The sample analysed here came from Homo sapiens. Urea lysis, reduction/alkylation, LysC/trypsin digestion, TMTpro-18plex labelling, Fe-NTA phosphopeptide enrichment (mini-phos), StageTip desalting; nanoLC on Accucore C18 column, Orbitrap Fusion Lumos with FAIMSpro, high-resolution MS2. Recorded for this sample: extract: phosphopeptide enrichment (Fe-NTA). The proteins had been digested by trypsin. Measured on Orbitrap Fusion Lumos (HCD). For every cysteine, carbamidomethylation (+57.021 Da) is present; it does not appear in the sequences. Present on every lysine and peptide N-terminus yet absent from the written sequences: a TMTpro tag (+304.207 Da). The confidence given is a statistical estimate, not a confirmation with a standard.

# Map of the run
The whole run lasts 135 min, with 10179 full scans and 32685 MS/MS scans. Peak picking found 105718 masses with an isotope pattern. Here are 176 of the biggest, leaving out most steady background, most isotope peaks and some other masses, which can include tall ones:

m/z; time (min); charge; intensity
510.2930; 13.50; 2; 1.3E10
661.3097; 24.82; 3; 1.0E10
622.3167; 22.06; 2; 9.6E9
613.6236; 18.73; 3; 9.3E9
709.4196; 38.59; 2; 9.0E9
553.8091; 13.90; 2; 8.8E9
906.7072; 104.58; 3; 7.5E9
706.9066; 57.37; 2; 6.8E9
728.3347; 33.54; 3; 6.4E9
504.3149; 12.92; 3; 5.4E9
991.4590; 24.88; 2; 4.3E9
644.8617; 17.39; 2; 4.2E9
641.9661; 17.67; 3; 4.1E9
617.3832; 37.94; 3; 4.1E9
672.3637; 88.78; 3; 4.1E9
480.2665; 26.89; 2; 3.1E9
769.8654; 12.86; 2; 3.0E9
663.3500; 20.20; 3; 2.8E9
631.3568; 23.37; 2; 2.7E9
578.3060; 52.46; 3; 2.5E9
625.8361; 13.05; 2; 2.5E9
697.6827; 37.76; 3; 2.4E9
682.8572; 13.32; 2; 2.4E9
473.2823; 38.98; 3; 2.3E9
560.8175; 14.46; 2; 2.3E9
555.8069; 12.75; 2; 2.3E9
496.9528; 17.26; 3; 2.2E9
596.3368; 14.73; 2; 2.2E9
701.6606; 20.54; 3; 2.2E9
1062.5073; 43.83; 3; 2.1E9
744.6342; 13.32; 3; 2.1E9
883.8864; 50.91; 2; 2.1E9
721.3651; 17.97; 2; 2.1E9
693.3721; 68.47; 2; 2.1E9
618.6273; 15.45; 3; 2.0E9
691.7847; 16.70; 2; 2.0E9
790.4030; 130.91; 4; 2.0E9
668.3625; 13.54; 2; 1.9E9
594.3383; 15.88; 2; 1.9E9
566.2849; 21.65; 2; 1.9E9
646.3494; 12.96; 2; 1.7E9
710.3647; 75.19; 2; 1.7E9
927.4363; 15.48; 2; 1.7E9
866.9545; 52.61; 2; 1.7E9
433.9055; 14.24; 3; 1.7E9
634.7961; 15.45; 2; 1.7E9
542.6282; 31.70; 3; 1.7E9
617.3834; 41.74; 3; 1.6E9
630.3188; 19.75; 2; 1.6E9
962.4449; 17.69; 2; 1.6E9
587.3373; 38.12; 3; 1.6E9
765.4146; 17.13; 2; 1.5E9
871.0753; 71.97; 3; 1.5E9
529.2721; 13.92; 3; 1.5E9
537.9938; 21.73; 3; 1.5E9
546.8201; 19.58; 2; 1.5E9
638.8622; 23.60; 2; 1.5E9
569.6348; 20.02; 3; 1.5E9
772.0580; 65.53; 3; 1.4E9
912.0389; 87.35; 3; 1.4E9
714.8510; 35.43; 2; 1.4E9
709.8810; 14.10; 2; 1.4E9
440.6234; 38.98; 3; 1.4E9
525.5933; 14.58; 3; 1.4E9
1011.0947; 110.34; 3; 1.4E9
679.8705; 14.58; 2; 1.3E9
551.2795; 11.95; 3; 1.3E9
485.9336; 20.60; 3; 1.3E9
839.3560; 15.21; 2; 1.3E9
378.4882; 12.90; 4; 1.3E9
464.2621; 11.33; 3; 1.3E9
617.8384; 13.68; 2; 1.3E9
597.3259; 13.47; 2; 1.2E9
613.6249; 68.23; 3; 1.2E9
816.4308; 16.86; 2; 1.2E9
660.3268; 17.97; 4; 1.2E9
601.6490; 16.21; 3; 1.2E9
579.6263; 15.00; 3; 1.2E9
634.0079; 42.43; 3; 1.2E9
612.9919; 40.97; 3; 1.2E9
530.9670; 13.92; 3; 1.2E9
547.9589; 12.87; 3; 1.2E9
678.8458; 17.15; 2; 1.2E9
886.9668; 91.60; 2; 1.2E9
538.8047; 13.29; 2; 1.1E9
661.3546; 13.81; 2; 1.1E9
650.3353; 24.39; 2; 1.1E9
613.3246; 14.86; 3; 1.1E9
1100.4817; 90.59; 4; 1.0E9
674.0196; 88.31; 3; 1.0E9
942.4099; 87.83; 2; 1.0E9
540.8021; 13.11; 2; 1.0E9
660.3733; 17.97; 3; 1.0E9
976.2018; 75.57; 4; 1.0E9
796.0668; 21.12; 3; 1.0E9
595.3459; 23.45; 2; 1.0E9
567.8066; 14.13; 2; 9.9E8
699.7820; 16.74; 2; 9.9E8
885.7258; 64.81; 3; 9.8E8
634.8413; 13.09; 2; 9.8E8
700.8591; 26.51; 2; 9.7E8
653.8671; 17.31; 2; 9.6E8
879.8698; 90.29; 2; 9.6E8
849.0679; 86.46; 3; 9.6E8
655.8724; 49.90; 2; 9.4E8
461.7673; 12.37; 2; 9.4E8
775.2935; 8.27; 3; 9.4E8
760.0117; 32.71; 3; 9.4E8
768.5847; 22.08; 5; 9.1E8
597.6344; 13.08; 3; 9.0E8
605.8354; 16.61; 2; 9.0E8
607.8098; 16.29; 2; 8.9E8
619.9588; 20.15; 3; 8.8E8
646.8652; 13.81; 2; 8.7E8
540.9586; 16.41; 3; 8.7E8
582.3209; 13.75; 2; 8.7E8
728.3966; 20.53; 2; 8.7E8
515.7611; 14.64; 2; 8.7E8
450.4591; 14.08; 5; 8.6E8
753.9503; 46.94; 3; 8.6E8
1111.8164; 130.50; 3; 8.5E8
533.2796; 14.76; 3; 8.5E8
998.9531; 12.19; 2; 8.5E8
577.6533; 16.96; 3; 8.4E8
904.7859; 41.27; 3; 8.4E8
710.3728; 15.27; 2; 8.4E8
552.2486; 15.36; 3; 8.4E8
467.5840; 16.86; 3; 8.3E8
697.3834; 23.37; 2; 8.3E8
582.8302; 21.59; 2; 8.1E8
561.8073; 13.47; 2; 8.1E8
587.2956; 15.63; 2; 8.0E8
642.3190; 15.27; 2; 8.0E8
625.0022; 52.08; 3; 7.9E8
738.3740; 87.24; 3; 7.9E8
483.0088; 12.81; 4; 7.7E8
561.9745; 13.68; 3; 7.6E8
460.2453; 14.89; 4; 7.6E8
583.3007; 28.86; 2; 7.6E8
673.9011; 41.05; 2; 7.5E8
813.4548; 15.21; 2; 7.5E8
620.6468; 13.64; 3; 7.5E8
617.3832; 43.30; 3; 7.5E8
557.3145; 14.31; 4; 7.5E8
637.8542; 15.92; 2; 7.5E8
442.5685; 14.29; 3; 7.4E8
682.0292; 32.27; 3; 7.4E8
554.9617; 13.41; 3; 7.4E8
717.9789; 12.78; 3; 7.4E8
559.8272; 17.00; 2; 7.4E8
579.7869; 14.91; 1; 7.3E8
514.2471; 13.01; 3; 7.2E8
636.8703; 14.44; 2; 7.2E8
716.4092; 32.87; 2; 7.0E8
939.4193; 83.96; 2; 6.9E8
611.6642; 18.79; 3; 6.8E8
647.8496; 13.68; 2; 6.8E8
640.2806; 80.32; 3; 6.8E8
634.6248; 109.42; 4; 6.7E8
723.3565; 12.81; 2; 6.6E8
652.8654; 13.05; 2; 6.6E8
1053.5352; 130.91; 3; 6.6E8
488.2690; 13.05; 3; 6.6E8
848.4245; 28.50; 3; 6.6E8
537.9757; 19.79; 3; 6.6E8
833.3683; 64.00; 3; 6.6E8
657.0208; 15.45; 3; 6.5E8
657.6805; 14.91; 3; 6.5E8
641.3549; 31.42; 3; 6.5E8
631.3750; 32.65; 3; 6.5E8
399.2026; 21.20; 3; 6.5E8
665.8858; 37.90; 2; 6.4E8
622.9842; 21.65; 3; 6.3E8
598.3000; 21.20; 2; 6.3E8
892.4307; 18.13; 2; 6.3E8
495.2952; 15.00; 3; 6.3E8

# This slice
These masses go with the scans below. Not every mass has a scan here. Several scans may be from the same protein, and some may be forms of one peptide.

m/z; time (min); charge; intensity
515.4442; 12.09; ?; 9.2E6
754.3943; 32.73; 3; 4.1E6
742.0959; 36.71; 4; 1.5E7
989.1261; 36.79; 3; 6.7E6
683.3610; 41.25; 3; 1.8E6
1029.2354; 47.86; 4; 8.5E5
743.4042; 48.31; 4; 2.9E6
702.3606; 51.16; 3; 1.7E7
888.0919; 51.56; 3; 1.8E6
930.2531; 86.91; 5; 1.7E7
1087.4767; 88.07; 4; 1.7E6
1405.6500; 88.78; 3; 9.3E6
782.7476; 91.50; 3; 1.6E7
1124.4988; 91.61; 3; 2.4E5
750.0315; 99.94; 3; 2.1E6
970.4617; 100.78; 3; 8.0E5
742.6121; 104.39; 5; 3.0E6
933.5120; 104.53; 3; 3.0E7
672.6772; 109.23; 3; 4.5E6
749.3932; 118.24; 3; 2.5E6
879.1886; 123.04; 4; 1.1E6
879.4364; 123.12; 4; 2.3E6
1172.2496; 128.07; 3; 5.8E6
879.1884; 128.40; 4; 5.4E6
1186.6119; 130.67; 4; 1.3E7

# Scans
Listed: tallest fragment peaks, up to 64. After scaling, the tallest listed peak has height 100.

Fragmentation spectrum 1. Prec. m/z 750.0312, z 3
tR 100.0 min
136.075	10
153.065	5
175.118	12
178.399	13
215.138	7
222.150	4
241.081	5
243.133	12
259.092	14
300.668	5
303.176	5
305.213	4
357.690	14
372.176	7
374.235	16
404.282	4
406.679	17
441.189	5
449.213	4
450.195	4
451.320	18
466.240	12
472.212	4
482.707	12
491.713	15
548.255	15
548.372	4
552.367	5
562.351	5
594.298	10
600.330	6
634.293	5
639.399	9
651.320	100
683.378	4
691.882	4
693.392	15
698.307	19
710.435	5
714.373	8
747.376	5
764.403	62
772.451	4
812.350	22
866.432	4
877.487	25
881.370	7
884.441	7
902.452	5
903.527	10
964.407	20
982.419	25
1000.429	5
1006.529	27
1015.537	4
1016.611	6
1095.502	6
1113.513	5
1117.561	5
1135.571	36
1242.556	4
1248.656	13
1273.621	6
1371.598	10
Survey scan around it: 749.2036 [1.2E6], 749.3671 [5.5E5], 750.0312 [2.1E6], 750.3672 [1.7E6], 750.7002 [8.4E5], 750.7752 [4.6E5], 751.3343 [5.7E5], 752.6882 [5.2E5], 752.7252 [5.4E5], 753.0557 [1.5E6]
Fragment assignments: 136.075 imm Y, 175.118 y_1+, 215.138 int. TL, 241.081 int. EE-H2O, 243.133 int. LE, 259.092 int. EE, 303.176 y_2+, 305.213 tag ion, 372.176 int. LEE, 449.213 y_3-NH3+, 466.240 y_3+, 472.212 b_1+, 594.298 y_4+, 600.330 b_3-H3PO4+, 634.293 y_5-NH3+, 651.320 y_5+, 698.307 b_3+, 714.373 b_4-H3PO4+, 747.376 y_6-NH3+, 764.403 y_6+, 812.350 b_4+, 877.487 y_7+, 881.370 b_5-H2O+, 902.452 b_6-H3PO4+, 982.419 b_6-H2O+, 1000.429 b_6+, 1006.529 y_8+, 1015.537 b_7-H3PO4+, 1095.502 b_7-H2O+, 1113.513 b_7+, 1117.561 y_9-H2O+, 1135.571 y_9+, 1242.556 b_8+, 1248.656 y_10+, 1273.621 b_9-H3PO4+, 1371.598 b_9+
Interpretation: S[Phospho]PENSTLEEILGQYQR, near certain, 99%

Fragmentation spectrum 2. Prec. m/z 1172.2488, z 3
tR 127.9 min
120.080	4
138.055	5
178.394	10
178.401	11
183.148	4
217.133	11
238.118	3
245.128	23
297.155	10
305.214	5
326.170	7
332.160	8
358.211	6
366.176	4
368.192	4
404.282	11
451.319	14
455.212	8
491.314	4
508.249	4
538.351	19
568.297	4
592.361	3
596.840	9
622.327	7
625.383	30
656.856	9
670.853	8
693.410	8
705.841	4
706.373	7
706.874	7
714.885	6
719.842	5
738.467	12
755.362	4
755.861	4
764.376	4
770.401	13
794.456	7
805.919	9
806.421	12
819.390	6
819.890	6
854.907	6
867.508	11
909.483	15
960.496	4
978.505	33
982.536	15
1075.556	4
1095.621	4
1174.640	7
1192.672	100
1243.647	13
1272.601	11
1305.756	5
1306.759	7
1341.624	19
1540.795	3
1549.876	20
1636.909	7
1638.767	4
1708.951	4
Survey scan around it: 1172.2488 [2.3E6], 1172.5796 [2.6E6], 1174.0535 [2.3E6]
Fragment assignments: 120.080 imm F, 217.133 int. PF-CO, 245.128 int. PF, 297.155 int. PAQ, 305.214 tag ion, 326.170 int. PLD, 332.160 int. SPF, 358.211 int. PFI, 368.192 int. PAQA, 404.282 b_1+, 451.319 y_1+, 455.212 int. PLDE, 491.314 b_2+, 538.351 y_2+, 568.297 int. PLDEL, 592.361 b_3+, 596.840 y_8++, 625.383 y_3+, 693.410 b_4+, 738.467 y_4+, 794.456 b_5+, 867.508 y_5+, 909.483 b_6+, 978.505 b_7-H3PO4+, 982.536 y_6+, 1075.556 b_8-H3PO4+, 1095.621 y_7+, 1192.672 y_8+, 1272.601 b_9+, 1305.756 y_9+, 1306.759 y_9+ iso1, 1341.624 b_10-H3PO4+, 1549.876 y_11+, 1636.909 y_12+
Interpretation: VSTTTDS[Phospho]PVS[Phospho]PAQAASPFIPLDELSSK as its M+1 isotope, near certain, 99%

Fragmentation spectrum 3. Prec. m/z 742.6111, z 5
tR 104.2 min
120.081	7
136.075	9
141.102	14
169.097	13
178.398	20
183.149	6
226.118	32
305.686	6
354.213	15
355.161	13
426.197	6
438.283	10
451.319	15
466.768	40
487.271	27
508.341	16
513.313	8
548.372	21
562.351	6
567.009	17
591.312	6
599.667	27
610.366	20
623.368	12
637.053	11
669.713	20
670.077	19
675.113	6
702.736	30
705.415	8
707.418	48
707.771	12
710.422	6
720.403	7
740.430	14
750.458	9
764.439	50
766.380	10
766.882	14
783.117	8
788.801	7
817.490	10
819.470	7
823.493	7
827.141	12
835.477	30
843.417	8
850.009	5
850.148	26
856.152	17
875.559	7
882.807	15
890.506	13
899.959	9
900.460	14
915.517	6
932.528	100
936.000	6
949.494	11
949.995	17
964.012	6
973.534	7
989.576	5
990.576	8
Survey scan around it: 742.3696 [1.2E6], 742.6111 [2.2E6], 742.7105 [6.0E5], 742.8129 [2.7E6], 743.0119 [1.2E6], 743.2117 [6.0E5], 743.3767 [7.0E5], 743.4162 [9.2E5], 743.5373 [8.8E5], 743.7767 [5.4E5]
Fragment assignments: 141.102 int. PA-CO, 169.097 int. PA, 226.118 int. PQ, 305.686 y_5++, 354.213 y_6++, 466.768 y_9++, 487.271 b_3-H3PO4++, 513.313 y_4+, 599.667 b_7+++, 610.366 y_5+, 669.713 b_9+++, 702.736 b_10+++, 707.418 y_6+, 740.430 b_11+++, 764.439 y_7+, 783.117 b_12+++, 835.477 y_8+, 850.009 b_7-H3PO4++, 932.528 y_9+, 973.534 b_3-H3PO4+
Interpretation: S[Phospho]KS[Phospho]PPKVPIVIQDDSLPAGPPPQIR, near certain, 99%

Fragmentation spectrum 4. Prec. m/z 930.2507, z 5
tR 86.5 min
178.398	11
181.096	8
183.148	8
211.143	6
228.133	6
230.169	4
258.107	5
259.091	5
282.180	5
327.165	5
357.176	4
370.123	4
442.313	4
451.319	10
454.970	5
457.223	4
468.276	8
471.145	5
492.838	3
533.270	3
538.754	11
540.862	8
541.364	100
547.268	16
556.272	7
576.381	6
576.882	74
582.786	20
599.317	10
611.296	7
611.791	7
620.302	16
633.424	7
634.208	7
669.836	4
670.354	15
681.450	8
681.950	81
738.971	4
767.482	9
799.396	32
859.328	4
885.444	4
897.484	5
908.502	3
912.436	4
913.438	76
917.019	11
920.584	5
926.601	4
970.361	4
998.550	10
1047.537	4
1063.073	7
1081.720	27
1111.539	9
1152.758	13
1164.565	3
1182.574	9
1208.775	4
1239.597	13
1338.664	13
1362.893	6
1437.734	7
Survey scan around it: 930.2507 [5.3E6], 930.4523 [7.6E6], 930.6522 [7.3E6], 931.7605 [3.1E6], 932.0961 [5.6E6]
Fragment assignments: 183.148 int. PI-CO, 211.143 int. PI, 228.133 int. VQ, 258.107 int. QE, 259.091 int. EE, 282.180 int. PIA, 327.165 int. PTAG, 357.176 int. VQE, 442.313 y_2++, 451.319 y_1+, 454.970 y_7+++, 468.276 b_1+, 492.838 y_3++, 541.364 y_4++, 576.882 y_5++, 599.317 b_2+, 633.424 y_6++, 670.354 b_3+, 681.950 y_7++, 738.971 y_8++, 767.482 y_9++, 799.396 b_4+, 885.444 a_5+, 908.502 y_11++, 913.438 b_5+, 917.019 y_12-H3PO4++, 998.550 y_13-H3PO4++, 1047.537 y_13++, 1063.073 y_14-H3PO4++, 1081.720 y_4+, 1111.539 b_7+, 1152.758 y_5+, 1164.565 b_8-H2O+, 1182.574 b_8+, 1239.597 b_9+, 1338.664 b_10+, 1362.893 y_7+, 1437.734 b_11+
Interpretation: YMAENPTAGVVQEEEEDNLEYDS[Phospho]DGNPIAPTKK as its M+1 isotope, toss-up, 60%; alternatively YMAENPTAGVVQEEEEDN[Deamidated]LEYDS[Phospho]DGNPIAPTKK, long shot, 30%
Deamidation and a 13C precursor both add about 1 Da.

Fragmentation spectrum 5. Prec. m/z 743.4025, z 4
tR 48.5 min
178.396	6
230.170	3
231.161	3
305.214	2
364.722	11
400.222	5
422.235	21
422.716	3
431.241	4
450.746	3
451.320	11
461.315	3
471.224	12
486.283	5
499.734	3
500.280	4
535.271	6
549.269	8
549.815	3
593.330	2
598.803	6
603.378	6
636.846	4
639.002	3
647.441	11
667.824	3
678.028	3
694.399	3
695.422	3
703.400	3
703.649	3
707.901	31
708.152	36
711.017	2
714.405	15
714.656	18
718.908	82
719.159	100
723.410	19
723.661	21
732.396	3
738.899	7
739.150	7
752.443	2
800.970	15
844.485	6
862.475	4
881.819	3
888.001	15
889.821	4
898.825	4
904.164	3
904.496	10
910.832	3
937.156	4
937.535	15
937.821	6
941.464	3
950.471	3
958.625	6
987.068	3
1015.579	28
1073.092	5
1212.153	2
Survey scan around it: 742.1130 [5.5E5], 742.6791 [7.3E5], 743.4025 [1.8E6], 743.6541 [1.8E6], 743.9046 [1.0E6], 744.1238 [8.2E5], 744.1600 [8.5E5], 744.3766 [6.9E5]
Fragment assignments: 231.161 b_1++, 305.214 tag ion, 364.722 b_4-H3PO4++, 422.235 b_5-H3PO4++, 450.746 b_6-H3PO4++, 451.320 y_1+, 461.315 b_1+, 471.224 b_5++, 499.734 b_6++, 500.280 b_7-H3PO4++, 549.269 b_7++, 549.815 b_8-H3PO4++, 593.330 b_9-H3PO4++, 598.803 b_8++, 636.846 b_10-H3PO4++, 647.441 y_3+, 695.422 y_10++, 718.908 prec-H3PO4++++, 719.159 prec-H3PO4++++ iso1, 738.899 prec-H2O++++, 739.150 prec-NH3++++, 752.443 y_11++, 800.970 y_12++, 844.485 y_13++, 888.001 y_14++, 937.535 y_15++, 958.625 y_6+, 987.068 y_16++, 1015.579 y_17++, 1073.092 y_18++
Interpretation: RPTS[Phospho]N[Deamidated]GVVSSPNSTSRPTLPVK, very likely, 90%

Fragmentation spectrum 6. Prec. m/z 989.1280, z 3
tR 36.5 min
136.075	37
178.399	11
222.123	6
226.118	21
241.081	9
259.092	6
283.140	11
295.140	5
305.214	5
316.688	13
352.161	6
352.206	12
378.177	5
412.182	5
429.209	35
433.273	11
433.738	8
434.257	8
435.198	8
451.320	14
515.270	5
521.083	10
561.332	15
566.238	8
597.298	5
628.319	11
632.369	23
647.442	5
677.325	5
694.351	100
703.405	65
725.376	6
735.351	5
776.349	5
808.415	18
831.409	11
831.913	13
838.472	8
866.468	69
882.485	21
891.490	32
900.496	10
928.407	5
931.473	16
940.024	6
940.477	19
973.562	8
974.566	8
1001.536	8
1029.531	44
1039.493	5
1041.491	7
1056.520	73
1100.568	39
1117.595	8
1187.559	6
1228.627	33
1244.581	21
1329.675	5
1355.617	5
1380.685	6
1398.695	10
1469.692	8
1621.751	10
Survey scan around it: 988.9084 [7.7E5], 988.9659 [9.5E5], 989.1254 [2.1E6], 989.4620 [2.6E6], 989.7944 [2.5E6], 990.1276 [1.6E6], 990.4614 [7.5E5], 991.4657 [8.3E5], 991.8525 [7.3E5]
Fragment assignments: 136.075 imm Y, 226.118 int. PQ, 283.140 int. PQG, 305.214 tag ion, 412.182 y_4-NH3+, 429.209 y_4+, 433.273 b_1+, 561.332 b_2+, 597.298 y_6+, 628.319 int. PQHPPA, 632.369 b_3+, 677.325 y_7-NH3+, 694.351 y_7+, 703.405 b_4+, 735.351 y_14++, 831.409 y_8+, 838.472 a_5+, 866.468 b_5+, 1001.536 a_6+, 1029.531 b_6+, 1039.493 y_10-NH3+, 1056.520 y_10+, 1100.568 b_7+, 1187.559 y_11+, 1228.627 b_8+, 1244.581 y_12+, 1329.675 b_9+, 1355.617 y_13-NH3+, 1398.695 b_10-H3PO4+, 1469.692 y_14+
Interpretation: QQAAYYAQTS[Phospho]PQGMPQHPPAPQGQ, near certain, 98%

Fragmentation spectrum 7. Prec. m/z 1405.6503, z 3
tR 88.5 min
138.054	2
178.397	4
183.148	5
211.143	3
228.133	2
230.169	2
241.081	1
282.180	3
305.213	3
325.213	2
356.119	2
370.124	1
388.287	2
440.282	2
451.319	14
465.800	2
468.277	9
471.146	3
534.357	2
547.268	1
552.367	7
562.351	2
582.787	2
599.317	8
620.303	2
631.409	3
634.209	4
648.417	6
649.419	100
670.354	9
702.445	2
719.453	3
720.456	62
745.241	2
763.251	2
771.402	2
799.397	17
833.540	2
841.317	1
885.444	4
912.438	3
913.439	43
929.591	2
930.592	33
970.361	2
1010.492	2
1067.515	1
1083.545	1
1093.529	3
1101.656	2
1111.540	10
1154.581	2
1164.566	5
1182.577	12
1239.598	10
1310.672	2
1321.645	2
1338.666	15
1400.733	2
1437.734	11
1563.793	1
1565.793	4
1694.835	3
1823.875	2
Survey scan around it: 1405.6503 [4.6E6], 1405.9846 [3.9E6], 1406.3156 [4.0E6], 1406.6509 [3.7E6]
Fragment assignments: 183.148 int. PI-CO, 211.143 int. PI, 228.133 int. VQ, 282.180 int. PIA, 305.213 tag ion, 325.213 y_3++, 440.282 a_1+, 451.319 y_1+, 465.800 y_6++, 468.277 b_1+, 534.357 y_2-H2O+, 552.367 y_2+, 599.317 b_2+, 631.409 y_3-H2O+, 649.419 y_3+, 670.354 b_3+, 702.445 y_4-H2O+, 720.456 y_4+, 771.402 a_4+, 799.397 b_4+, 833.540 y_5+, 885.444 a_5+, 913.439 b_5+, 930.592 y_6+, 1010.492 b_6+, 1083.545 a_7+, 1093.529 b_7-H2O+, 1101.656 y_8+, 1111.540 b_7+, 1154.581 a_8+, 1164.566 b_8-H2O+, 1182.577 b_8+, 1239.598 b_9+, 1310.672 a_10+, 1321.645 b_10-NH3+, 1338.666 b_10+, 1400.733 y_11-H3PO4+, 1437.734 b_11+, 1563.793 y_12-H3PO4+, 1565.793 b_12+, 1694.835 b_13+, 1823.875 b_14+
Interpretation: YMAENPTAGVVQEEEEDNLEYDS[Phospho]DGNPIAPTK as its M+1 isotope, near certain, 98%

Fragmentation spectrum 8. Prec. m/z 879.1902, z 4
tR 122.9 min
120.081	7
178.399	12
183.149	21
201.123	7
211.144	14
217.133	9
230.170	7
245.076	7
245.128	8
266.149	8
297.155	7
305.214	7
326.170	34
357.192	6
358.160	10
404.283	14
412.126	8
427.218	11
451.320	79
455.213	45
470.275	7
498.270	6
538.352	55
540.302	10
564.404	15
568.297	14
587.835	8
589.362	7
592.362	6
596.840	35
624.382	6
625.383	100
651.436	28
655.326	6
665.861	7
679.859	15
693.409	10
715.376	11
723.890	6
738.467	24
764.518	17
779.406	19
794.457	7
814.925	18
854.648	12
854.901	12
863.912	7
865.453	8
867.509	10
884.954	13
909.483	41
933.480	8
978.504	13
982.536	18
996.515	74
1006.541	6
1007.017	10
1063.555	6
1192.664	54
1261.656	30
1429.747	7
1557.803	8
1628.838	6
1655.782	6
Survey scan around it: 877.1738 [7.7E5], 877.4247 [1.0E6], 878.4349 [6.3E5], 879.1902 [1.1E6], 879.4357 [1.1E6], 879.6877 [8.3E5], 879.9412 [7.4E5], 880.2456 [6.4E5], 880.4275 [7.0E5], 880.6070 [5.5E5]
Fragment assignments: 120.081 imm F, 183.149 int. IP-CO, 201.123 int. LS, 211.144 int. IP, 217.133 int. PF-CO, 245.076 int. DE, 245.128 int. PF, 297.155 int. PAQ, 305.214 tag ion, 326.170 int. PLD, 358.160 int. LDE, 404.283 b_1+, 412.126 int. S[Phospho]PF, 451.320 y_1+, 455.213 int. PLDE, 538.352 y_2+, 568.297 int. PLDEL, 587.835 y_8-H2O++, 592.362 b_3+, 596.840 y_8++, 625.383 y_3+, 655.326 int. PLDELS, 693.409 b_4+, 738.467 y_4+, 794.457 b_5+, 867.509 y_5+, 909.483 b_6+, 978.504 b_7-H2O+, 982.536 y_6+, 996.515 b_7+, 1192.664 y_8+, 1261.656 b_10-H3PO4+, 1429.747 b_12-H3PO4+, 1557.803 b_13-H3PO4+, 1628.838 b_14-H3PO4+, 1655.782 b_13+
Interpretation: VSTTTDSPVS[Phospho]PAQAAS[Phospho]PFIPLDELSSK, near certain, 98%

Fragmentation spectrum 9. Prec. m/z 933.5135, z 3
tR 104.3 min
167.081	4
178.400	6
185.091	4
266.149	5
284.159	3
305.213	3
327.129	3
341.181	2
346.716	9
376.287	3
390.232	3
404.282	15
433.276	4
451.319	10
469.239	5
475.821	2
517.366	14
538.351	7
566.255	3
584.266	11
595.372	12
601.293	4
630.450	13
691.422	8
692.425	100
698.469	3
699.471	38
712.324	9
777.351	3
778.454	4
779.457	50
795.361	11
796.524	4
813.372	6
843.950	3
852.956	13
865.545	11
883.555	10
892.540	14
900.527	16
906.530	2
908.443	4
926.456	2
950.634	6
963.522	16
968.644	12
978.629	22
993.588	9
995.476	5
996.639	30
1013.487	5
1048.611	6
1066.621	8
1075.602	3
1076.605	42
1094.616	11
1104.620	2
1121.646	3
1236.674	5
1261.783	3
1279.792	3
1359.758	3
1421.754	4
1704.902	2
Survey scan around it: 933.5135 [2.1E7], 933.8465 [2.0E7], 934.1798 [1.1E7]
Fragment assignments: 167.081 int. PS-H2O, 185.091 int. PS, 266.149 int. PSV-H2O, 284.159 int. PSV, 305.213 tag ion, 341.181 int. PSVG, 346.716 y_4++, 376.287 a_1+, 390.232 y_5++, 404.282 b_1+, 451.319 y_1+, 469.239 int. PSVGQ, 517.366 b_2+, 538.351 y_2+, 584.266 int. PSVGQD, 595.372 y_3+, 630.450 b_3+, 692.425 y_4+, 699.471 b_4-H3PO4+, 779.457 y_5+, 796.524 b_5-H3PO4+, 843.950 y_14-H2O++, 852.956 y_14++, 883.555 b_6-H3PO4+, 892.540 y_6+, 963.522 b_6-H2O+, 993.588 y_7+, 996.639 b_7-H3PO4+, 1066.621 a_7+, 1076.605 b_7-H2O+, 1094.616 b_7+, 1104.620 y_8-NH3+, 1121.646 y_8+, 1236.674 y_9+, 1279.792 b_10-H3PO4+, 1359.758 b_10-H2O+, 1421.754 y_11+, 1704.902 y_14+
Interpretation: VLLS[Phospho]PSIPSVGQDQTLSPGSK, near certain, 99%

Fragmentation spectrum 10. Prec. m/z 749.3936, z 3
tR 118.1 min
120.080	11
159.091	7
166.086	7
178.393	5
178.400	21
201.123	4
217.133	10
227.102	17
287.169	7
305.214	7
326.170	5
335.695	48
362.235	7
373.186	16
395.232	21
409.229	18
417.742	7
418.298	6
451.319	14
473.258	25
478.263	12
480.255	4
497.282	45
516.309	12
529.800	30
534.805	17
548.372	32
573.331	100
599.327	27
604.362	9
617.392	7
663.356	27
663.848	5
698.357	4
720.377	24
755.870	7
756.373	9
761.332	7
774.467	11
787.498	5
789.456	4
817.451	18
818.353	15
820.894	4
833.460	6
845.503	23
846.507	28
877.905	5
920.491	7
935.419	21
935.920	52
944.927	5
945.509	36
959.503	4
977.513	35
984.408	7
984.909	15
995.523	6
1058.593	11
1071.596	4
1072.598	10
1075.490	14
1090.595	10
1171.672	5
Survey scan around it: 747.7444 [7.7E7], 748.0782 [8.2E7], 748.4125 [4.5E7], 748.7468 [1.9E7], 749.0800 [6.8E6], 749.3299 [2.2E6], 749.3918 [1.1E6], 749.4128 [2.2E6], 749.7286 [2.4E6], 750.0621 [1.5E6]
Fragment assignments: 120.080 imm F, 305.214 tag ion, 362.235 b_1+, 373.186 int. PFQ, 480.255 y_5-NH3+, 497.282 y_5+, 516.309 b_3+, 573.331 b_4+, 663.356 y_7-H3PO4+, 720.377 y_8-H3PO4+, 761.332 y_7+, 789.456 a_6+, 817.451 b_6+, 818.353 y_8+, 833.460 y_9-H3PO4+, 920.491 y_10-H3PO4+, 945.509 b_7+, 977.513 y_11-H3PO4+, 1058.593 b_8+, 1075.490 y_11+, 1090.595 y_12-H3PO4+, 1171.672 b_9+
Interpretation: GPGGPFQLLGSLGPS[Phospho]PGPAR, near certain, 99%

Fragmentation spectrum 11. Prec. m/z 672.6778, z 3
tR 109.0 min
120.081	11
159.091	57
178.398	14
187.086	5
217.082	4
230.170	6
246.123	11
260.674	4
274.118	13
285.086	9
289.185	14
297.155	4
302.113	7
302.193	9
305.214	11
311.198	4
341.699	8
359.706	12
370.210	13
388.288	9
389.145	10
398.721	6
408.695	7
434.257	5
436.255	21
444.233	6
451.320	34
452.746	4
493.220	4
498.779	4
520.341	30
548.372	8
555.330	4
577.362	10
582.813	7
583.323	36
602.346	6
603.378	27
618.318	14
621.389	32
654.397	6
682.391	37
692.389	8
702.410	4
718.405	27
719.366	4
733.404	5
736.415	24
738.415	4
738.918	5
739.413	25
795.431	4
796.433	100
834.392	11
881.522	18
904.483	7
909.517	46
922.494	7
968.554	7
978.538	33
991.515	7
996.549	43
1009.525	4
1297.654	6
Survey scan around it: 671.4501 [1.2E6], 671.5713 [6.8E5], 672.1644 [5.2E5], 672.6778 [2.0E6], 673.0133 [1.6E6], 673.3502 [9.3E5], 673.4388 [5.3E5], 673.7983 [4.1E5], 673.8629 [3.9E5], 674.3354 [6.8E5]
Fragment assignments: 120.081 imm F, 159.091 imm W, 217.082 int. DT, 246.123 int. SW-CO, 260.674 y_2-H3PO4++, 274.118 int. SW, 302.113 int. WD, 305.214 tag ion, 311.198 y_3-H3PO4++, 389.145 int. SWD, 408.695 y_4-H2O++, 436.255 b_1+, 451.320 y_1+, 520.341 y_2-H3PO4+, 555.330 a_2+, 583.323 b_2+, 618.318 y_2+, 621.389 y_3-H3PO4+, 654.397 a_3+, 682.391 b_3+, 719.366 y_3+, 736.415 y_4-H3PO4+, 739.413 b_4+, 796.433 b_5+, 834.392 y_4+, 881.522 a_6+, 909.517 b_6+, 922.494 y_5-H3PO4+, 968.554 a_7+, 978.538 b_7-H2O+, 996.549 b_7+, 1009.525 y_6-H3PO4+, 1297.654 b_9+
Interpretation: MFVGGLSWDTS[Phospho]K, near certain, 99%

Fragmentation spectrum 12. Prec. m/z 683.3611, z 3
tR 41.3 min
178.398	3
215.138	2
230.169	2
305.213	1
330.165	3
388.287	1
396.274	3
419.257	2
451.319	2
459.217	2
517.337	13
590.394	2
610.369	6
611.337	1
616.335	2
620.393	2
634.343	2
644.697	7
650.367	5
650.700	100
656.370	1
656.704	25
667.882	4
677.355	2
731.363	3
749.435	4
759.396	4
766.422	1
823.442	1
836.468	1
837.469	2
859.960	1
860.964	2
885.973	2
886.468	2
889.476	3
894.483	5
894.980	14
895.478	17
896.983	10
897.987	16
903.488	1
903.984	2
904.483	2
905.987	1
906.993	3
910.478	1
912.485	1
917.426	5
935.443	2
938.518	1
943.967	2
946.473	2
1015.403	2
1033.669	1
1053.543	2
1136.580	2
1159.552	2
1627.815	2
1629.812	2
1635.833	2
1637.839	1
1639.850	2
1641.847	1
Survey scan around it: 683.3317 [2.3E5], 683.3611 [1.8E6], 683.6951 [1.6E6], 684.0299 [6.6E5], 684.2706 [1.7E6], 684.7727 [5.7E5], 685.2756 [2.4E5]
Fragment assignments: 305.213 tag ion, 396.274 y_4++, 419.257 b_1+, 451.319 y_1+, 517.337 y_6++, 590.394 y_2-NH3+, 610.369 y_8++, 616.335 b_3-H3PO4+, 650.700 prec-H3PO4+++, 667.882 y_9++, 677.355 prec-H2O+++, 731.363 b_4-H3PO4+, 766.422 y_11-H3PO4++, 917.426 b_6-H3PO4+, 1015.403 b_6+, 1033.669 y_6+, 1159.552 b_8-H3PO4+, 1629.812 y_11+
Interpretation: NQS[Phospho]DADLEALRK, near certain, 99%

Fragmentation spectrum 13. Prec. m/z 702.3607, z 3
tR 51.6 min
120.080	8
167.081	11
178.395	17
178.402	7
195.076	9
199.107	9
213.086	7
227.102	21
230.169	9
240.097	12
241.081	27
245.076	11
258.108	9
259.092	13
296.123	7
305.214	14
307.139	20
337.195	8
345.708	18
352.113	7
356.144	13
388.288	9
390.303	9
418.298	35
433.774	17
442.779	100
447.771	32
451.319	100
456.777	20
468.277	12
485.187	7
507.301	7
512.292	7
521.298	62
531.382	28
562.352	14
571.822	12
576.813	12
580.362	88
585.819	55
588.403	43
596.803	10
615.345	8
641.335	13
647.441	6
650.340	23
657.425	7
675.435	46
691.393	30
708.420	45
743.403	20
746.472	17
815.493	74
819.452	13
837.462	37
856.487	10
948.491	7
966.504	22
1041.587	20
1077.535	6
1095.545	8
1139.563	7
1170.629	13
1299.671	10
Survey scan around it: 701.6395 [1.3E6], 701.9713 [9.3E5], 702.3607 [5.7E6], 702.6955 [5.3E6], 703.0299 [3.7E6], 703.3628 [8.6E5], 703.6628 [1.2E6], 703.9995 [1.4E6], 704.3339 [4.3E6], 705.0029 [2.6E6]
Fragment assignments: 199.107 int. PE-CO, 227.102 int. PE, 240.097 int. EQ-H2O, 241.081 int. EE-H2O, 258.108 int. EQ, 259.092 int. EE, 305.214 tag ion, 345.708 y_3-H2O++, 356.144 int. PEE, 390.303 a_1+, 418.298 b_1+, 451.319 y_1+, 485.187 int. PEEE, 531.382 b_2+, 562.352 y_2-H2O+, 580.362 y_2+, 588.403 b_3+, 596.803 y_7++, 647.441 a_4+, 657.425 b_4-H2O+, 675.435 b_4+, 691.393 y_3-NH3+, 708.420 y_3+, 746.472 b_5+, 815.493 b_6-H3PO4+, 819.452 y_4-H2O+, 837.462 y_4+, 948.491 y_5-H2O+, 966.504 y_5+, 1041.587 b_8-H3PO4+, 1077.535 y_6-H2O+, 1095.545 y_6+, 1139.563 b_8+, 1170.629 b_9-H3PO4+, 1299.671 b_10-H3PO4+
Interpretation: ILGSAS[Phospho]PEEEQEK, near certain, 99%

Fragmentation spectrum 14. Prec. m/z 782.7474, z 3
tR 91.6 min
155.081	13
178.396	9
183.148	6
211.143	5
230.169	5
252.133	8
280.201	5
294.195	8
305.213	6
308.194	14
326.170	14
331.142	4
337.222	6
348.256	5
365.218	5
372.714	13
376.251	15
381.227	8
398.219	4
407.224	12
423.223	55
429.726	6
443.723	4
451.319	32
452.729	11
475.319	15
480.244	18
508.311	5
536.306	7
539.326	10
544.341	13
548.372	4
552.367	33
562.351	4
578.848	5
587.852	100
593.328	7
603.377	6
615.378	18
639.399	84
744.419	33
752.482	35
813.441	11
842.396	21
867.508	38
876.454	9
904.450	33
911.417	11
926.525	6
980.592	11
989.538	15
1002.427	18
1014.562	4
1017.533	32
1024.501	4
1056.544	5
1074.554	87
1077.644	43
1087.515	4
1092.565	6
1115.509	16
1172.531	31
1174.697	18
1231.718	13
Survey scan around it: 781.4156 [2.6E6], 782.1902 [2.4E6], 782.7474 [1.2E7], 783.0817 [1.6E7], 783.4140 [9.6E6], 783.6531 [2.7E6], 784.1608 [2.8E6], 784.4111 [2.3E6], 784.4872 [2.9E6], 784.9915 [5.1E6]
Fragment assignments: 155.081 int. GP, 183.148 int. PL-CO, 211.143 int. PL, 252.133 int. GPP, 305.213 tag ion, 308.194 int. PPL, 326.170 int. PLD, 331.142 int. CLG, 348.256 a_1+, 365.218 int. LGPP, 376.251 b_1+, 423.223 int. PPLD, 451.319 y_1+, 475.319 b_2+, 536.306 int. PPLDI, 539.326 y_7++, 544.341 b_3-H3PO4+, 552.367 y_2+, 578.848 y_8-H2O++, 587.852 y_8++, 615.378 b_4-H3PO4+, 639.399 y_3+, 744.419 b_5-H3PO4+, 752.482 y_4+, 842.396 b_5+, 867.508 y_5+, 904.450 b_6-H3PO4+, 980.592 y_6+, 1002.427 b_6+, 1017.533 b_7-H3PO4+, 1074.554 b_8-H3PO4+, 1077.644 y_7+, 1087.515 a_7+, 1115.509 b_7+, 1172.531 b_8+, 1174.697 y_8+, 1231.718 y_9+
Interpretation: AVS[Phospho]AECLGPPLDISTK, near certain, 99%

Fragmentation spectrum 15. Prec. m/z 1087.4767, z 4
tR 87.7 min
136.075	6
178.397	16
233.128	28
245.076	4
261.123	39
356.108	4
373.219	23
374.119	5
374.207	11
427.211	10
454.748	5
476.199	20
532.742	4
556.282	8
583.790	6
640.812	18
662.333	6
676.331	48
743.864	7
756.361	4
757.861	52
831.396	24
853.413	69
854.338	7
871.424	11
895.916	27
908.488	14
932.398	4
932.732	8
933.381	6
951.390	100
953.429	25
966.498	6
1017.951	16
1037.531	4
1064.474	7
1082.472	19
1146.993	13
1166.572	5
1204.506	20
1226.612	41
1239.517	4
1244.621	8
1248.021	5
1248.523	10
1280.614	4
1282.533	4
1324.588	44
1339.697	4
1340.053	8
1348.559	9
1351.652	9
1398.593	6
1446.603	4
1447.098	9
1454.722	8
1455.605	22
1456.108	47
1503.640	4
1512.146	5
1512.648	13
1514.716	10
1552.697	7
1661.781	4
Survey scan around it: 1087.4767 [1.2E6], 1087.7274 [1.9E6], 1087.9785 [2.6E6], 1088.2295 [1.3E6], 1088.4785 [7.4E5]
Fragment assignments: 136.075 imm Y, 233.128 int. PY-CO, 245.076 int. DE, 261.123 int. PY, 356.108 int. DEE-H2O, 373.219 y_3+, 374.119 int. DEE, 374.207 int. LPY, 427.211 y_8-H3PO4++, 454.748 b_5++, 476.199 y_8++, 532.742 y_9++, 556.282 y_5-H3PO4+, 583.790 b_7++, 640.812 b_8++, 676.331 b_9++, 756.361 y_7-H3PO4+, 757.861 b_10++, 831.396 b_11++, 853.413 y_8-H3PO4+, 854.338 y_7+, 895.916 b_12++, 908.488 b_5+, 933.381 y_8-H2O+, 951.390 y_8+, 953.429 b_13++, 966.498 y_9-H3PO4+, 1017.951 b_14++, 1037.531 b_6+, 1064.474 y_9+, 1082.472 b_15++, 1146.993 b_16++, 1166.572 b_7+, 1204.506 b_17++, 1226.612 y_11-H3PO4+, 1239.517 b_18-NH3++, 1248.021 b_18++, 1248.523 b_18++ iso1, 1280.614 b_8+, 1282.533 b_19-H2O++, 1324.588 y_11+, 1339.697 y_12-H3PO4+, 1340.053 b_20-NH3++, 1348.559 b_20++, 1351.652 b_9+, 1446.603 b_22-H2O++, 1447.098 b_22-NH3++, 1454.722 y_13-H3PO4+, 1455.605 b_22++, 1456.108 b_22++ iso1, 1503.640 b_23-NH3++, 1512.146 b_23++, 1512.648 b_23++ iso1, 1514.716 b_10+, 1552.697 y_13+, 1661.781 b_11+
Interpretation: RANFDEENAYFEDEEEDSSNVDLPYIPAENS[Phospho]PTR, near certain, 99%

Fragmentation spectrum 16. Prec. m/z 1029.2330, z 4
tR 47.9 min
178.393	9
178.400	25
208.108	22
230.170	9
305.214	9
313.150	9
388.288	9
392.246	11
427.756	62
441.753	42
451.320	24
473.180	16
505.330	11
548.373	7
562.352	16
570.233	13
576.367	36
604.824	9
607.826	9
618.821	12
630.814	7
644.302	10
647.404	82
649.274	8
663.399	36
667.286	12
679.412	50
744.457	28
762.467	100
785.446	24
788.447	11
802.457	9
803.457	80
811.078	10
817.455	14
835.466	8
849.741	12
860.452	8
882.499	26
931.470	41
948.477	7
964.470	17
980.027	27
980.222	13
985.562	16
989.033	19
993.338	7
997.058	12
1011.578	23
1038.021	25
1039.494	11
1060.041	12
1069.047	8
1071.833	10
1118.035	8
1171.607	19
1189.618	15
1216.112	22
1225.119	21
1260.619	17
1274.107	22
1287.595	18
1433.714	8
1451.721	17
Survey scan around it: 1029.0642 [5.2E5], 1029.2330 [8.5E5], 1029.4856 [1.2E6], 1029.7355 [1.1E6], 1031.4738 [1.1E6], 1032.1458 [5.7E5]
Fragment assignments: 305.214 tag ion, 313.150 int. SQP, 392.246 b_1+, 451.320 y_1+, 473.180 int. PCSQ, 505.330 b_2+, 548.373 a_3+, 570.233 int. PPCSQ, 576.367 b_3+, 644.302 y_8++, 647.404 b_4+, 667.286 int. PPPCSQ, 679.412 y_3+, 788.447 int. PEEK, 803.457 b_6-H3PO4+, 835.466 y_5-H3PO4+, 849.741 y_16+++, 860.452 y_9++, 989.033 y_12-H3PO4++, 1038.021 y_12++, 1069.047 y_13-H3PO4++, 1071.833 y_22+++, 1118.035 y_13++, 1189.618 y_8-H3PO4+, 1225.119 y_16-H3PO4++, 1274.107 y_16++, 1287.595 y_8+
Interpretation: SLAASS[Phospho]PPPCSQPSQCPEEKPQESS[Phospho]PMK, toss-up, 60%; alternatively SLAASS[Phospho]PPPCSQPSQCPEEKPQES[Phospho]SPMK, long shot, 20%; alternatively SLAAS[Phospho]SPPPCSQPSQCPEEKPQESS[Phospho]PMK, long shot, 15%
The doubt is over which residue is modified.

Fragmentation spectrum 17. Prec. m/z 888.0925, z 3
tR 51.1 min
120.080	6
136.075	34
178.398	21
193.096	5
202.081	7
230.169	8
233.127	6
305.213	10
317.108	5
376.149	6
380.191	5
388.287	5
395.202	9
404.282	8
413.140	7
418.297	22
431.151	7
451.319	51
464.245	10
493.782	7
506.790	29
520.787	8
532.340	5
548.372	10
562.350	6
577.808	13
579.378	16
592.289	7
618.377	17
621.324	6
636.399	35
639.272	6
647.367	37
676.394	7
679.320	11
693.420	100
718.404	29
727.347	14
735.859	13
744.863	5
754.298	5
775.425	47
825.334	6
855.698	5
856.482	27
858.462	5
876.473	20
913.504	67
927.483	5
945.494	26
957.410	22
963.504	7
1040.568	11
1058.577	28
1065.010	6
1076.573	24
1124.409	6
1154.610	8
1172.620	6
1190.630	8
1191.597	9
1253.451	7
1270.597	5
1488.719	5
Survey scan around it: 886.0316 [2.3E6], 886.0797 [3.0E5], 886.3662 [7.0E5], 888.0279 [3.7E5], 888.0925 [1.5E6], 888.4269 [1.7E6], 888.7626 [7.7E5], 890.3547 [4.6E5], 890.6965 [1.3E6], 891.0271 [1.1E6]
Fragment assignments: 136.075 imm Y, 202.081 int. NS, 305.213 tag ion, 317.108 int. SND, 418.297 b_1+, 431.151 int. NSND, 451.319 y_1+, 532.340 b_3+, 562.350 y_2-NH3+, 579.378 y_2+, 636.399 y_3+, 647.367 b_4+, 676.394 y_4-NH3+, 693.420 y_4+, 718.404 b_5+, 775.425 b_6+, 856.482 y_5+, 858.462 b_7-H2O+, 876.473 b_7+, 913.504 y_6+, 945.494 b_8-H3PO4+, 1058.577 b_9-H3PO4+, 1076.573 y_7+, 1172.620 b_10-H3PO4+, 1191.597 y_8+, 1270.597 b_10+, 1488.719 b_13-H3PO4+
Interpretation: IGGDAGTS[Phospho]LNSNDYGYGGQK, very likely, 85%; alternatively IGGDAGTSLNS[Phospho]NDYGYGGQK, long shot, 10%
The doubt is over which residue is modified.

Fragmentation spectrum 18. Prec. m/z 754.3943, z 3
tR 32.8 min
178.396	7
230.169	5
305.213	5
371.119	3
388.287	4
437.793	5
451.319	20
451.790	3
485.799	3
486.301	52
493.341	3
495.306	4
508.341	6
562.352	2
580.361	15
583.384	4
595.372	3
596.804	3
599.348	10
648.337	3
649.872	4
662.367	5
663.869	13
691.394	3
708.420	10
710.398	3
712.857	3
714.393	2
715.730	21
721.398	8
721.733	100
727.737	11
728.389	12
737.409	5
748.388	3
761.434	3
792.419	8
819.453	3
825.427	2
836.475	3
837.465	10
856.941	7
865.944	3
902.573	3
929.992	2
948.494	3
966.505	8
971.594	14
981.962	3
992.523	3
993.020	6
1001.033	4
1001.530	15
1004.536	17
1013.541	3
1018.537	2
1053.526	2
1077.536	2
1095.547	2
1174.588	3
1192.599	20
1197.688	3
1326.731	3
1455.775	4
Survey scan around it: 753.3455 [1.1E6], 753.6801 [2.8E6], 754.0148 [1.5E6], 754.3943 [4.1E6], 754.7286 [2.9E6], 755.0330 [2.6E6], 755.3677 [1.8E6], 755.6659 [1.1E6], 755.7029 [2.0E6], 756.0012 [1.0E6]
Relative to scan 13, this peptide measures about 156.10 Da heavier. The peaks in common include scan 13's y_1+, y_2+, y_3+, y_4+, y_5+, y_6+ and y_7++. Moved by the same mass: that scan's b_5+ to 902.573 (b_6+ here).
Fragment assignments: 305.213 tag ion, 451.319 y_1+, 451.790 b_6++, 486.301 b_7-H3PO4++, 562.352 y_2-H2O+, 580.361 y_2+, 596.804 y_7++, 599.348 b_9-H3PO4++, 648.337 b_9++, 663.869 b_10-H3PO4++, 691.394 y_3-NH3+, 708.420 y_3+, 712.857 b_10++, 721.733 prec-H3PO4+++, 728.389 b_11-H3PO4++, 748.388 prec-H2O+++, 792.419 b_12-H3PO4++, 819.453 y_4-H2O+, 837.465 y_4+, 856.941 b_13-H3PO4++, 902.573 b_6+, 948.494 y_5-H2O+, 966.505 y_5+, 971.594 b_7-H3PO4+, 1077.536 y_6-H2O+, 1095.547 y_6+, 1174.588 y_7-H2O+, 1192.599 y_7+, 1197.688 b_9-H3PO4+, 1326.731 b_10-H3PO4+, 1455.775 b_11-H3PO4+
Interpretation: RILGSAS[Phospho]PEEEQEK, near certain, 99%

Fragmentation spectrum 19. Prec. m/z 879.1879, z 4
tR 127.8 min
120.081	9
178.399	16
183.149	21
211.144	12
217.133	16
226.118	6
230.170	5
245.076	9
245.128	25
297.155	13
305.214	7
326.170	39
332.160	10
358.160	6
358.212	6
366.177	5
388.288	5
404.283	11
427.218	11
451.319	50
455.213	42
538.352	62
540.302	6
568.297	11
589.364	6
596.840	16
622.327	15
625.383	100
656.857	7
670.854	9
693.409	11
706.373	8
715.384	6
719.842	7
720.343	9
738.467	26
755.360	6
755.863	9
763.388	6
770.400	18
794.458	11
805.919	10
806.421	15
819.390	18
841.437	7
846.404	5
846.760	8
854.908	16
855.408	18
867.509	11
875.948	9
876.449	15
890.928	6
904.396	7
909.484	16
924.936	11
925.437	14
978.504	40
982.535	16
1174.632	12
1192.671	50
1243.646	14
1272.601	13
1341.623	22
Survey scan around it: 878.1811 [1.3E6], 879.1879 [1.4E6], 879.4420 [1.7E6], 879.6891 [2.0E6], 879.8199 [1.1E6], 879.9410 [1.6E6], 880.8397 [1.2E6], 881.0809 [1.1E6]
Same precursor as scan 8, but 5 min later. A modification may sit on another residue here, which would move the fragments between the two sites. The peaks in common include that scan's y_1+, y_2+, y_3+, y_4+, y_5+, y_6+, y_8+ and y_8++.
Fragment assignments: 120.081 imm F, 183.149 int. IP-CO, 211.144 int. IP, 217.133 int. PF-CO, 245.076 int. DE, 245.128 int. PF, 297.155 int. PAQ, 305.214 tag ion, 326.170 int. PLD, 332.160 int. SPF, 358.160 int. LDE, 358.212 int. PFI, 404.283 b_1+, 451.319 y_1+, 455.213 int. PLDE, 538.352 y_2+, 568.297 int. PLDEL, 596.840 y_8++, 625.383 y_3+, 693.409 b_4+, 738.467 y_4+, 794.458 b_5+, 867.509 y_5+, 909.484 b_6+, 978.504 b_7-H3PO4+, 982.535 y_6+, 1174.632 b_9-H3PO4+, 1192.671 y_8+, 1272.601 b_9+, 1341.623 b_10-H3PO4+
Interpretation: VSTTTDS[Phospho]PVS[Phospho]PAQAASPFIPLDELSSK, near certain, 99%

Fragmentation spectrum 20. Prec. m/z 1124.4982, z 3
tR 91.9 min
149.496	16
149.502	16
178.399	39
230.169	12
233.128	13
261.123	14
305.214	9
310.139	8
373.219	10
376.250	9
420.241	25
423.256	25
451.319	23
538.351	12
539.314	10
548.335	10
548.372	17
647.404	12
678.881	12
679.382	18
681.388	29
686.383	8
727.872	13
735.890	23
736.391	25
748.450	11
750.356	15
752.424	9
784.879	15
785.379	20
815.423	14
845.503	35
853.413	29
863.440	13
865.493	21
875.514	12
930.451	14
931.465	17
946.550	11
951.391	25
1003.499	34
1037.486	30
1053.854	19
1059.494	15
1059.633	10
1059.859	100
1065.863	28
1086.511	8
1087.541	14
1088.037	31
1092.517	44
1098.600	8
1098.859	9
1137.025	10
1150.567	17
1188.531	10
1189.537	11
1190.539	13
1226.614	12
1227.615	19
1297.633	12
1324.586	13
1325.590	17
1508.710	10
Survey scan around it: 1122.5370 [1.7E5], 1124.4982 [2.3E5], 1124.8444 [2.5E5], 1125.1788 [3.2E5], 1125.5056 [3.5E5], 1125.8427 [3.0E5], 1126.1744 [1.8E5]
Compared with scan 15, this peptide measures about 975.40 Da lighter. Recurring here: scan 15's y_3+, y_8+ and y_11+. Moved by the same mass: that scan's b_9+ to 376.250 (b_1+ here), b_10+ to 539.314 (b_2+ here), b_11+ to 686.383 (b_3+ here).
Fragment assignments: 305.214 tag ion, 373.219 y_3+, 376.250 b_1+, 539.314 b_2+, 686.383 b_3+, 727.872 y_13-H3PO4++, 815.423 b_4+, 853.413 y_8-H3PO4+, 930.451 b_5+, 951.391 y_8+, 1059.494 b_6+, 1188.531 b_7+, 1189.537 b_7+ iso1, 1190.539 b_7+ iso2, 1226.614 y_11-H3PO4+, 1324.586 y_11+, 1325.590 y_11+ iso1
Interpretation: AYFEDEEEDSSNVDLPYIPAENS[Phospho]PTR, very likely, 90%

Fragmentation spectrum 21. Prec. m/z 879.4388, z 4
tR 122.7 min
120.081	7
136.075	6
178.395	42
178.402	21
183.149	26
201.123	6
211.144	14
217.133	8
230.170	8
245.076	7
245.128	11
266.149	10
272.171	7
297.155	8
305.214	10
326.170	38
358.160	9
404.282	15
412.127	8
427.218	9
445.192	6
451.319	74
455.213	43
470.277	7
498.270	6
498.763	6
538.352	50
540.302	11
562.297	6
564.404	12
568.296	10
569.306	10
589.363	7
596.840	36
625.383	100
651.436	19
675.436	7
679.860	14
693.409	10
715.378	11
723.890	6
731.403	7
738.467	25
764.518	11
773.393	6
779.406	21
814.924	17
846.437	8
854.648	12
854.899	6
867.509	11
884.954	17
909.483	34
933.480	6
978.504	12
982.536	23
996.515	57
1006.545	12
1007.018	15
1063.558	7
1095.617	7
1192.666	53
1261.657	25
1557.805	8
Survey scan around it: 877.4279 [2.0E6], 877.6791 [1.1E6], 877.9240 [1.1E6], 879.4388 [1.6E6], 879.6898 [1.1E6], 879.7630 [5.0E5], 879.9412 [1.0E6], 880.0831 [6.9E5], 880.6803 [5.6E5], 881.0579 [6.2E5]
Fragment assignments: 120.081 imm F, 183.149 int. IP-CO, 201.123 int. LS, 211.144 int. IP, 217.133 int. PF-CO, 245.076 int. DE, 245.128 int. PF, 297.155 int. PAQ, 305.214 tag ion, 326.170 int. PLD, 358.160 int. LDE, 404.282 b_1+, 412.127 int. S[Phospho]PF, 445.192 int. DELS, 451.319 y_1+, 455.213 int. PLDE, 538.352 y_2+, 568.296 int. PLDEL, 596.840 y_8++, 625.383 y_3+, 693.409 b_4+, 738.467 y_4+, 867.509 y_5+, 909.483 b_6+, 978.504 b_7-H2O+, 982.536 y_6+, 996.515 b_7+, 1095.617 y_7+, 1192.666 y_8+, 1261.657 b_10-H3PO4+, 1557.805 b_13-H3PO4+
Interpretation: VSTTTDSPVS[Phospho]PAQAAS[Phospho]PFIPLDELSSK as its M+1 isotope, near certain, 99%

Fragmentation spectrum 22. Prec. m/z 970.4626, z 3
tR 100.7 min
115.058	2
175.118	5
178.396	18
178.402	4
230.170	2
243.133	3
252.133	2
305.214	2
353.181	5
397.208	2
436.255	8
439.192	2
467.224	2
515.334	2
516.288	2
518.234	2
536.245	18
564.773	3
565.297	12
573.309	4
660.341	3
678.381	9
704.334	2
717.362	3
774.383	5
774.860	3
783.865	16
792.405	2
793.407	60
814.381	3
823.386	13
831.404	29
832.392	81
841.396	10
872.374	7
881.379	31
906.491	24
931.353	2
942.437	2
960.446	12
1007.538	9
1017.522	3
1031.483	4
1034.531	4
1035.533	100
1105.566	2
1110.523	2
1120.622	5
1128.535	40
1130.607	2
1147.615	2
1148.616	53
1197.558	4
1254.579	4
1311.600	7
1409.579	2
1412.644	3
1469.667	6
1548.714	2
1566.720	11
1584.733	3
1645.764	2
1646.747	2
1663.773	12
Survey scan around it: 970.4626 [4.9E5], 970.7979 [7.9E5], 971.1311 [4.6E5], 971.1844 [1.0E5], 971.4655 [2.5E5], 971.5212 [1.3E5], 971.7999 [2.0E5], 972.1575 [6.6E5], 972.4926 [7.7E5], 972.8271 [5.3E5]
Fragment assignments: 175.118 y_1+, 243.133 int. EL, 252.133 int. PPG, 305.214 tag ion, 353.181 int. PPGT, 436.255 b_1+, 467.224 int. PPGTGG, 516.288 y_6+, 564.773 y_14++, 565.297 b_2+, 573.309 y_7+, 660.341 y_8+, 678.381 b_3+, 717.362 y_9+, 774.383 y_10+, 783.865 y_20-H3PO4++, 793.407 b_4+, 814.381 y_11-NH3+, 831.404 y_11+, 832.392 y_21-H3PO4++, 872.374 y_21-H2O++, 881.379 y_21++, 906.491 b_5+, 942.437 y_12-H2O+, 960.446 y_12+, 1007.538 a_6+, 1017.522 b_6-H2O+, 1031.483 y_13+, 1035.533 b_6+, 1110.523 y_14-H2O+, 1120.622 a_7+, 1128.535 y_14+, 1130.607 b_7-H2O+, 1148.616 b_7+, 1197.558 y_15-H3PO4+, 1254.579 y_16-H3PO4+, 1311.600 y_17-H3PO4+, 1409.579 y_17+, 1412.644 y_18-H3PO4+, 1469.667 y_19-H3PO4+, 1566.720 y_20-H3PO4+, 1663.773 y_21-H3PO4+
Interpretation: MELDLELPPGTGGS[Phospho]PAEGGGSGGGGGLR, near certain, 98%

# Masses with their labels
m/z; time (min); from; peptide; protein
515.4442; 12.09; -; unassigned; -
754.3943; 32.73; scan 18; RILGSAS[Phospho]PEEEQEK; SZRD1
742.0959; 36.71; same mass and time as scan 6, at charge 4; QQAAYYAQTS[Phospho]PQGMPQHPPAPQGQ; FUBP1
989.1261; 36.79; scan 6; QQAAYYAQTS[Phospho]PQGMPQHPPAPQGQ; FUBP1
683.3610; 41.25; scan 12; NQS[Phospho]DADLEALRK; TP53BP2
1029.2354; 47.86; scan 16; SLAASS[Phospho]PPPCSQPSQCPEEKPQESS[Phospho]PMK (site uncertain); TSEN54
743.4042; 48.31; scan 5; RPTS[Phospho]N[Deamidated]GVVSSPNSTSRPTLPVK; SZRD1
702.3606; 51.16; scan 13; ILGSAS[Phospho]PEEEQEK; SZRD1
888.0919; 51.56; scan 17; IGGDAGTS[Phospho]LNSNDYGYGGQK (site uncertain); FUBP1
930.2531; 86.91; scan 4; YMAENPTAGVVQEEEEDNLEYDS[Phospho]DGNPIAPTKK as its M+1 isotope (uncertain); DDX42
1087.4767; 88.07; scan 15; RANFDEENAYFEDEEEDSSNVDLPYIPAENS[Phospho]PTR; DDX42
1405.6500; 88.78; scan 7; YMAENPTAGVVQEEEEDNLEYDS[Phospho]DGNPIAPTK as its M+1 isotope; DDX42
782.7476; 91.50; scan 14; AVS[Phospho]AECLGPPLDISTK; KIF21B
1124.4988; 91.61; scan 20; AYFEDEEEDSSNVDLPYIPAENS[Phospho]PTR; DDX42
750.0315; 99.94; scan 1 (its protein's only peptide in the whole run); S[Phospho]PENSTLEEILGQYQR; SDCCAG8 (rests on one peptide)
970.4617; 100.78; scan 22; MELDLELPPGTGGS[Phospho]PAEGGGSGGGGGLR; PABIR1
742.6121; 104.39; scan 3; S[Phospho]KS[Phospho]PPKVPIVIQDDSLPAGPPPQIR; SZRD1
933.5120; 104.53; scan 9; VLLS[Phospho]PSIPSVGQDQTLSPGSK; TP53BP2
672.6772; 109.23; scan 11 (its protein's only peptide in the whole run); MFVGGLSWDTS[Phospho]K; HNRNPAB (rests on one peptide)
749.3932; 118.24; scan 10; GPGGPFQLLGSLGPS[Phospho]PGPAR; TSEN54
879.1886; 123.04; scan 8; VSTTTDSPVS[Phospho]PAQAAS[Phospho]PFIPLDELSSK; PABIR1
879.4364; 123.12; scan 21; VSTTTDSPVS[Phospho]PAQAAS[Phospho]PFIPLDELSSK as its M+1 isotope; PABIR1
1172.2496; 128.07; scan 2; VSTTTDS[Phospho]PVS[Phospho]PAQAASPFIPLDELSSK as its M+1 isotope; PABIR1
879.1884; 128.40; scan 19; VSTTTDS[Phospho]PVS[Phospho]PAQAASPFIPLDELSSK; PABIR1
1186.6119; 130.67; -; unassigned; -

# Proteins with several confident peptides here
- Scans 2, 8, 19, 21 and 22: 2 peptides of PPP2R1A-PPP2R2A-interacting phosphatase regulator 1 (PABIR1, Q96E09). These scans cover residues 6-33 and 261-287 of its 287 residues.
- Scans 3, 5, 13 and 18: 4 peptides of SUZ RNA-binding domain-containing (SZRD1, Q7Z422). These scans cover residues 37-61, 65-86 and 101-114 of its 152 residues.
- Scans 4, 7, 15 and 20: 4 peptides of ATP-dependent RNA helicase DDX42 (DDX42, Q86XP3). These scans cover residues 66-99 and 163-195 of its 938 residues.
- Scans 6 and 17: 2 peptides of Far upstream element-binding protein 1 (FUBP1, Q96AE4). These scans cover residues 45-64 and 621-644 of its 644 residues.
- Scans 9 and 12: 2 peptides of Apoptosis-stimulating of p53 protein 2 (TP53BP2, Q13625). These scans cover residues 553-573 and 712-723 of its 1128 residues.
- Scans 10 and 16: 2 peptides of tRNA-splicing endonuclease subunit Sen54 (TSEN54, Q7Z6J9). These scans cover residues 225-272 of its 526 residues.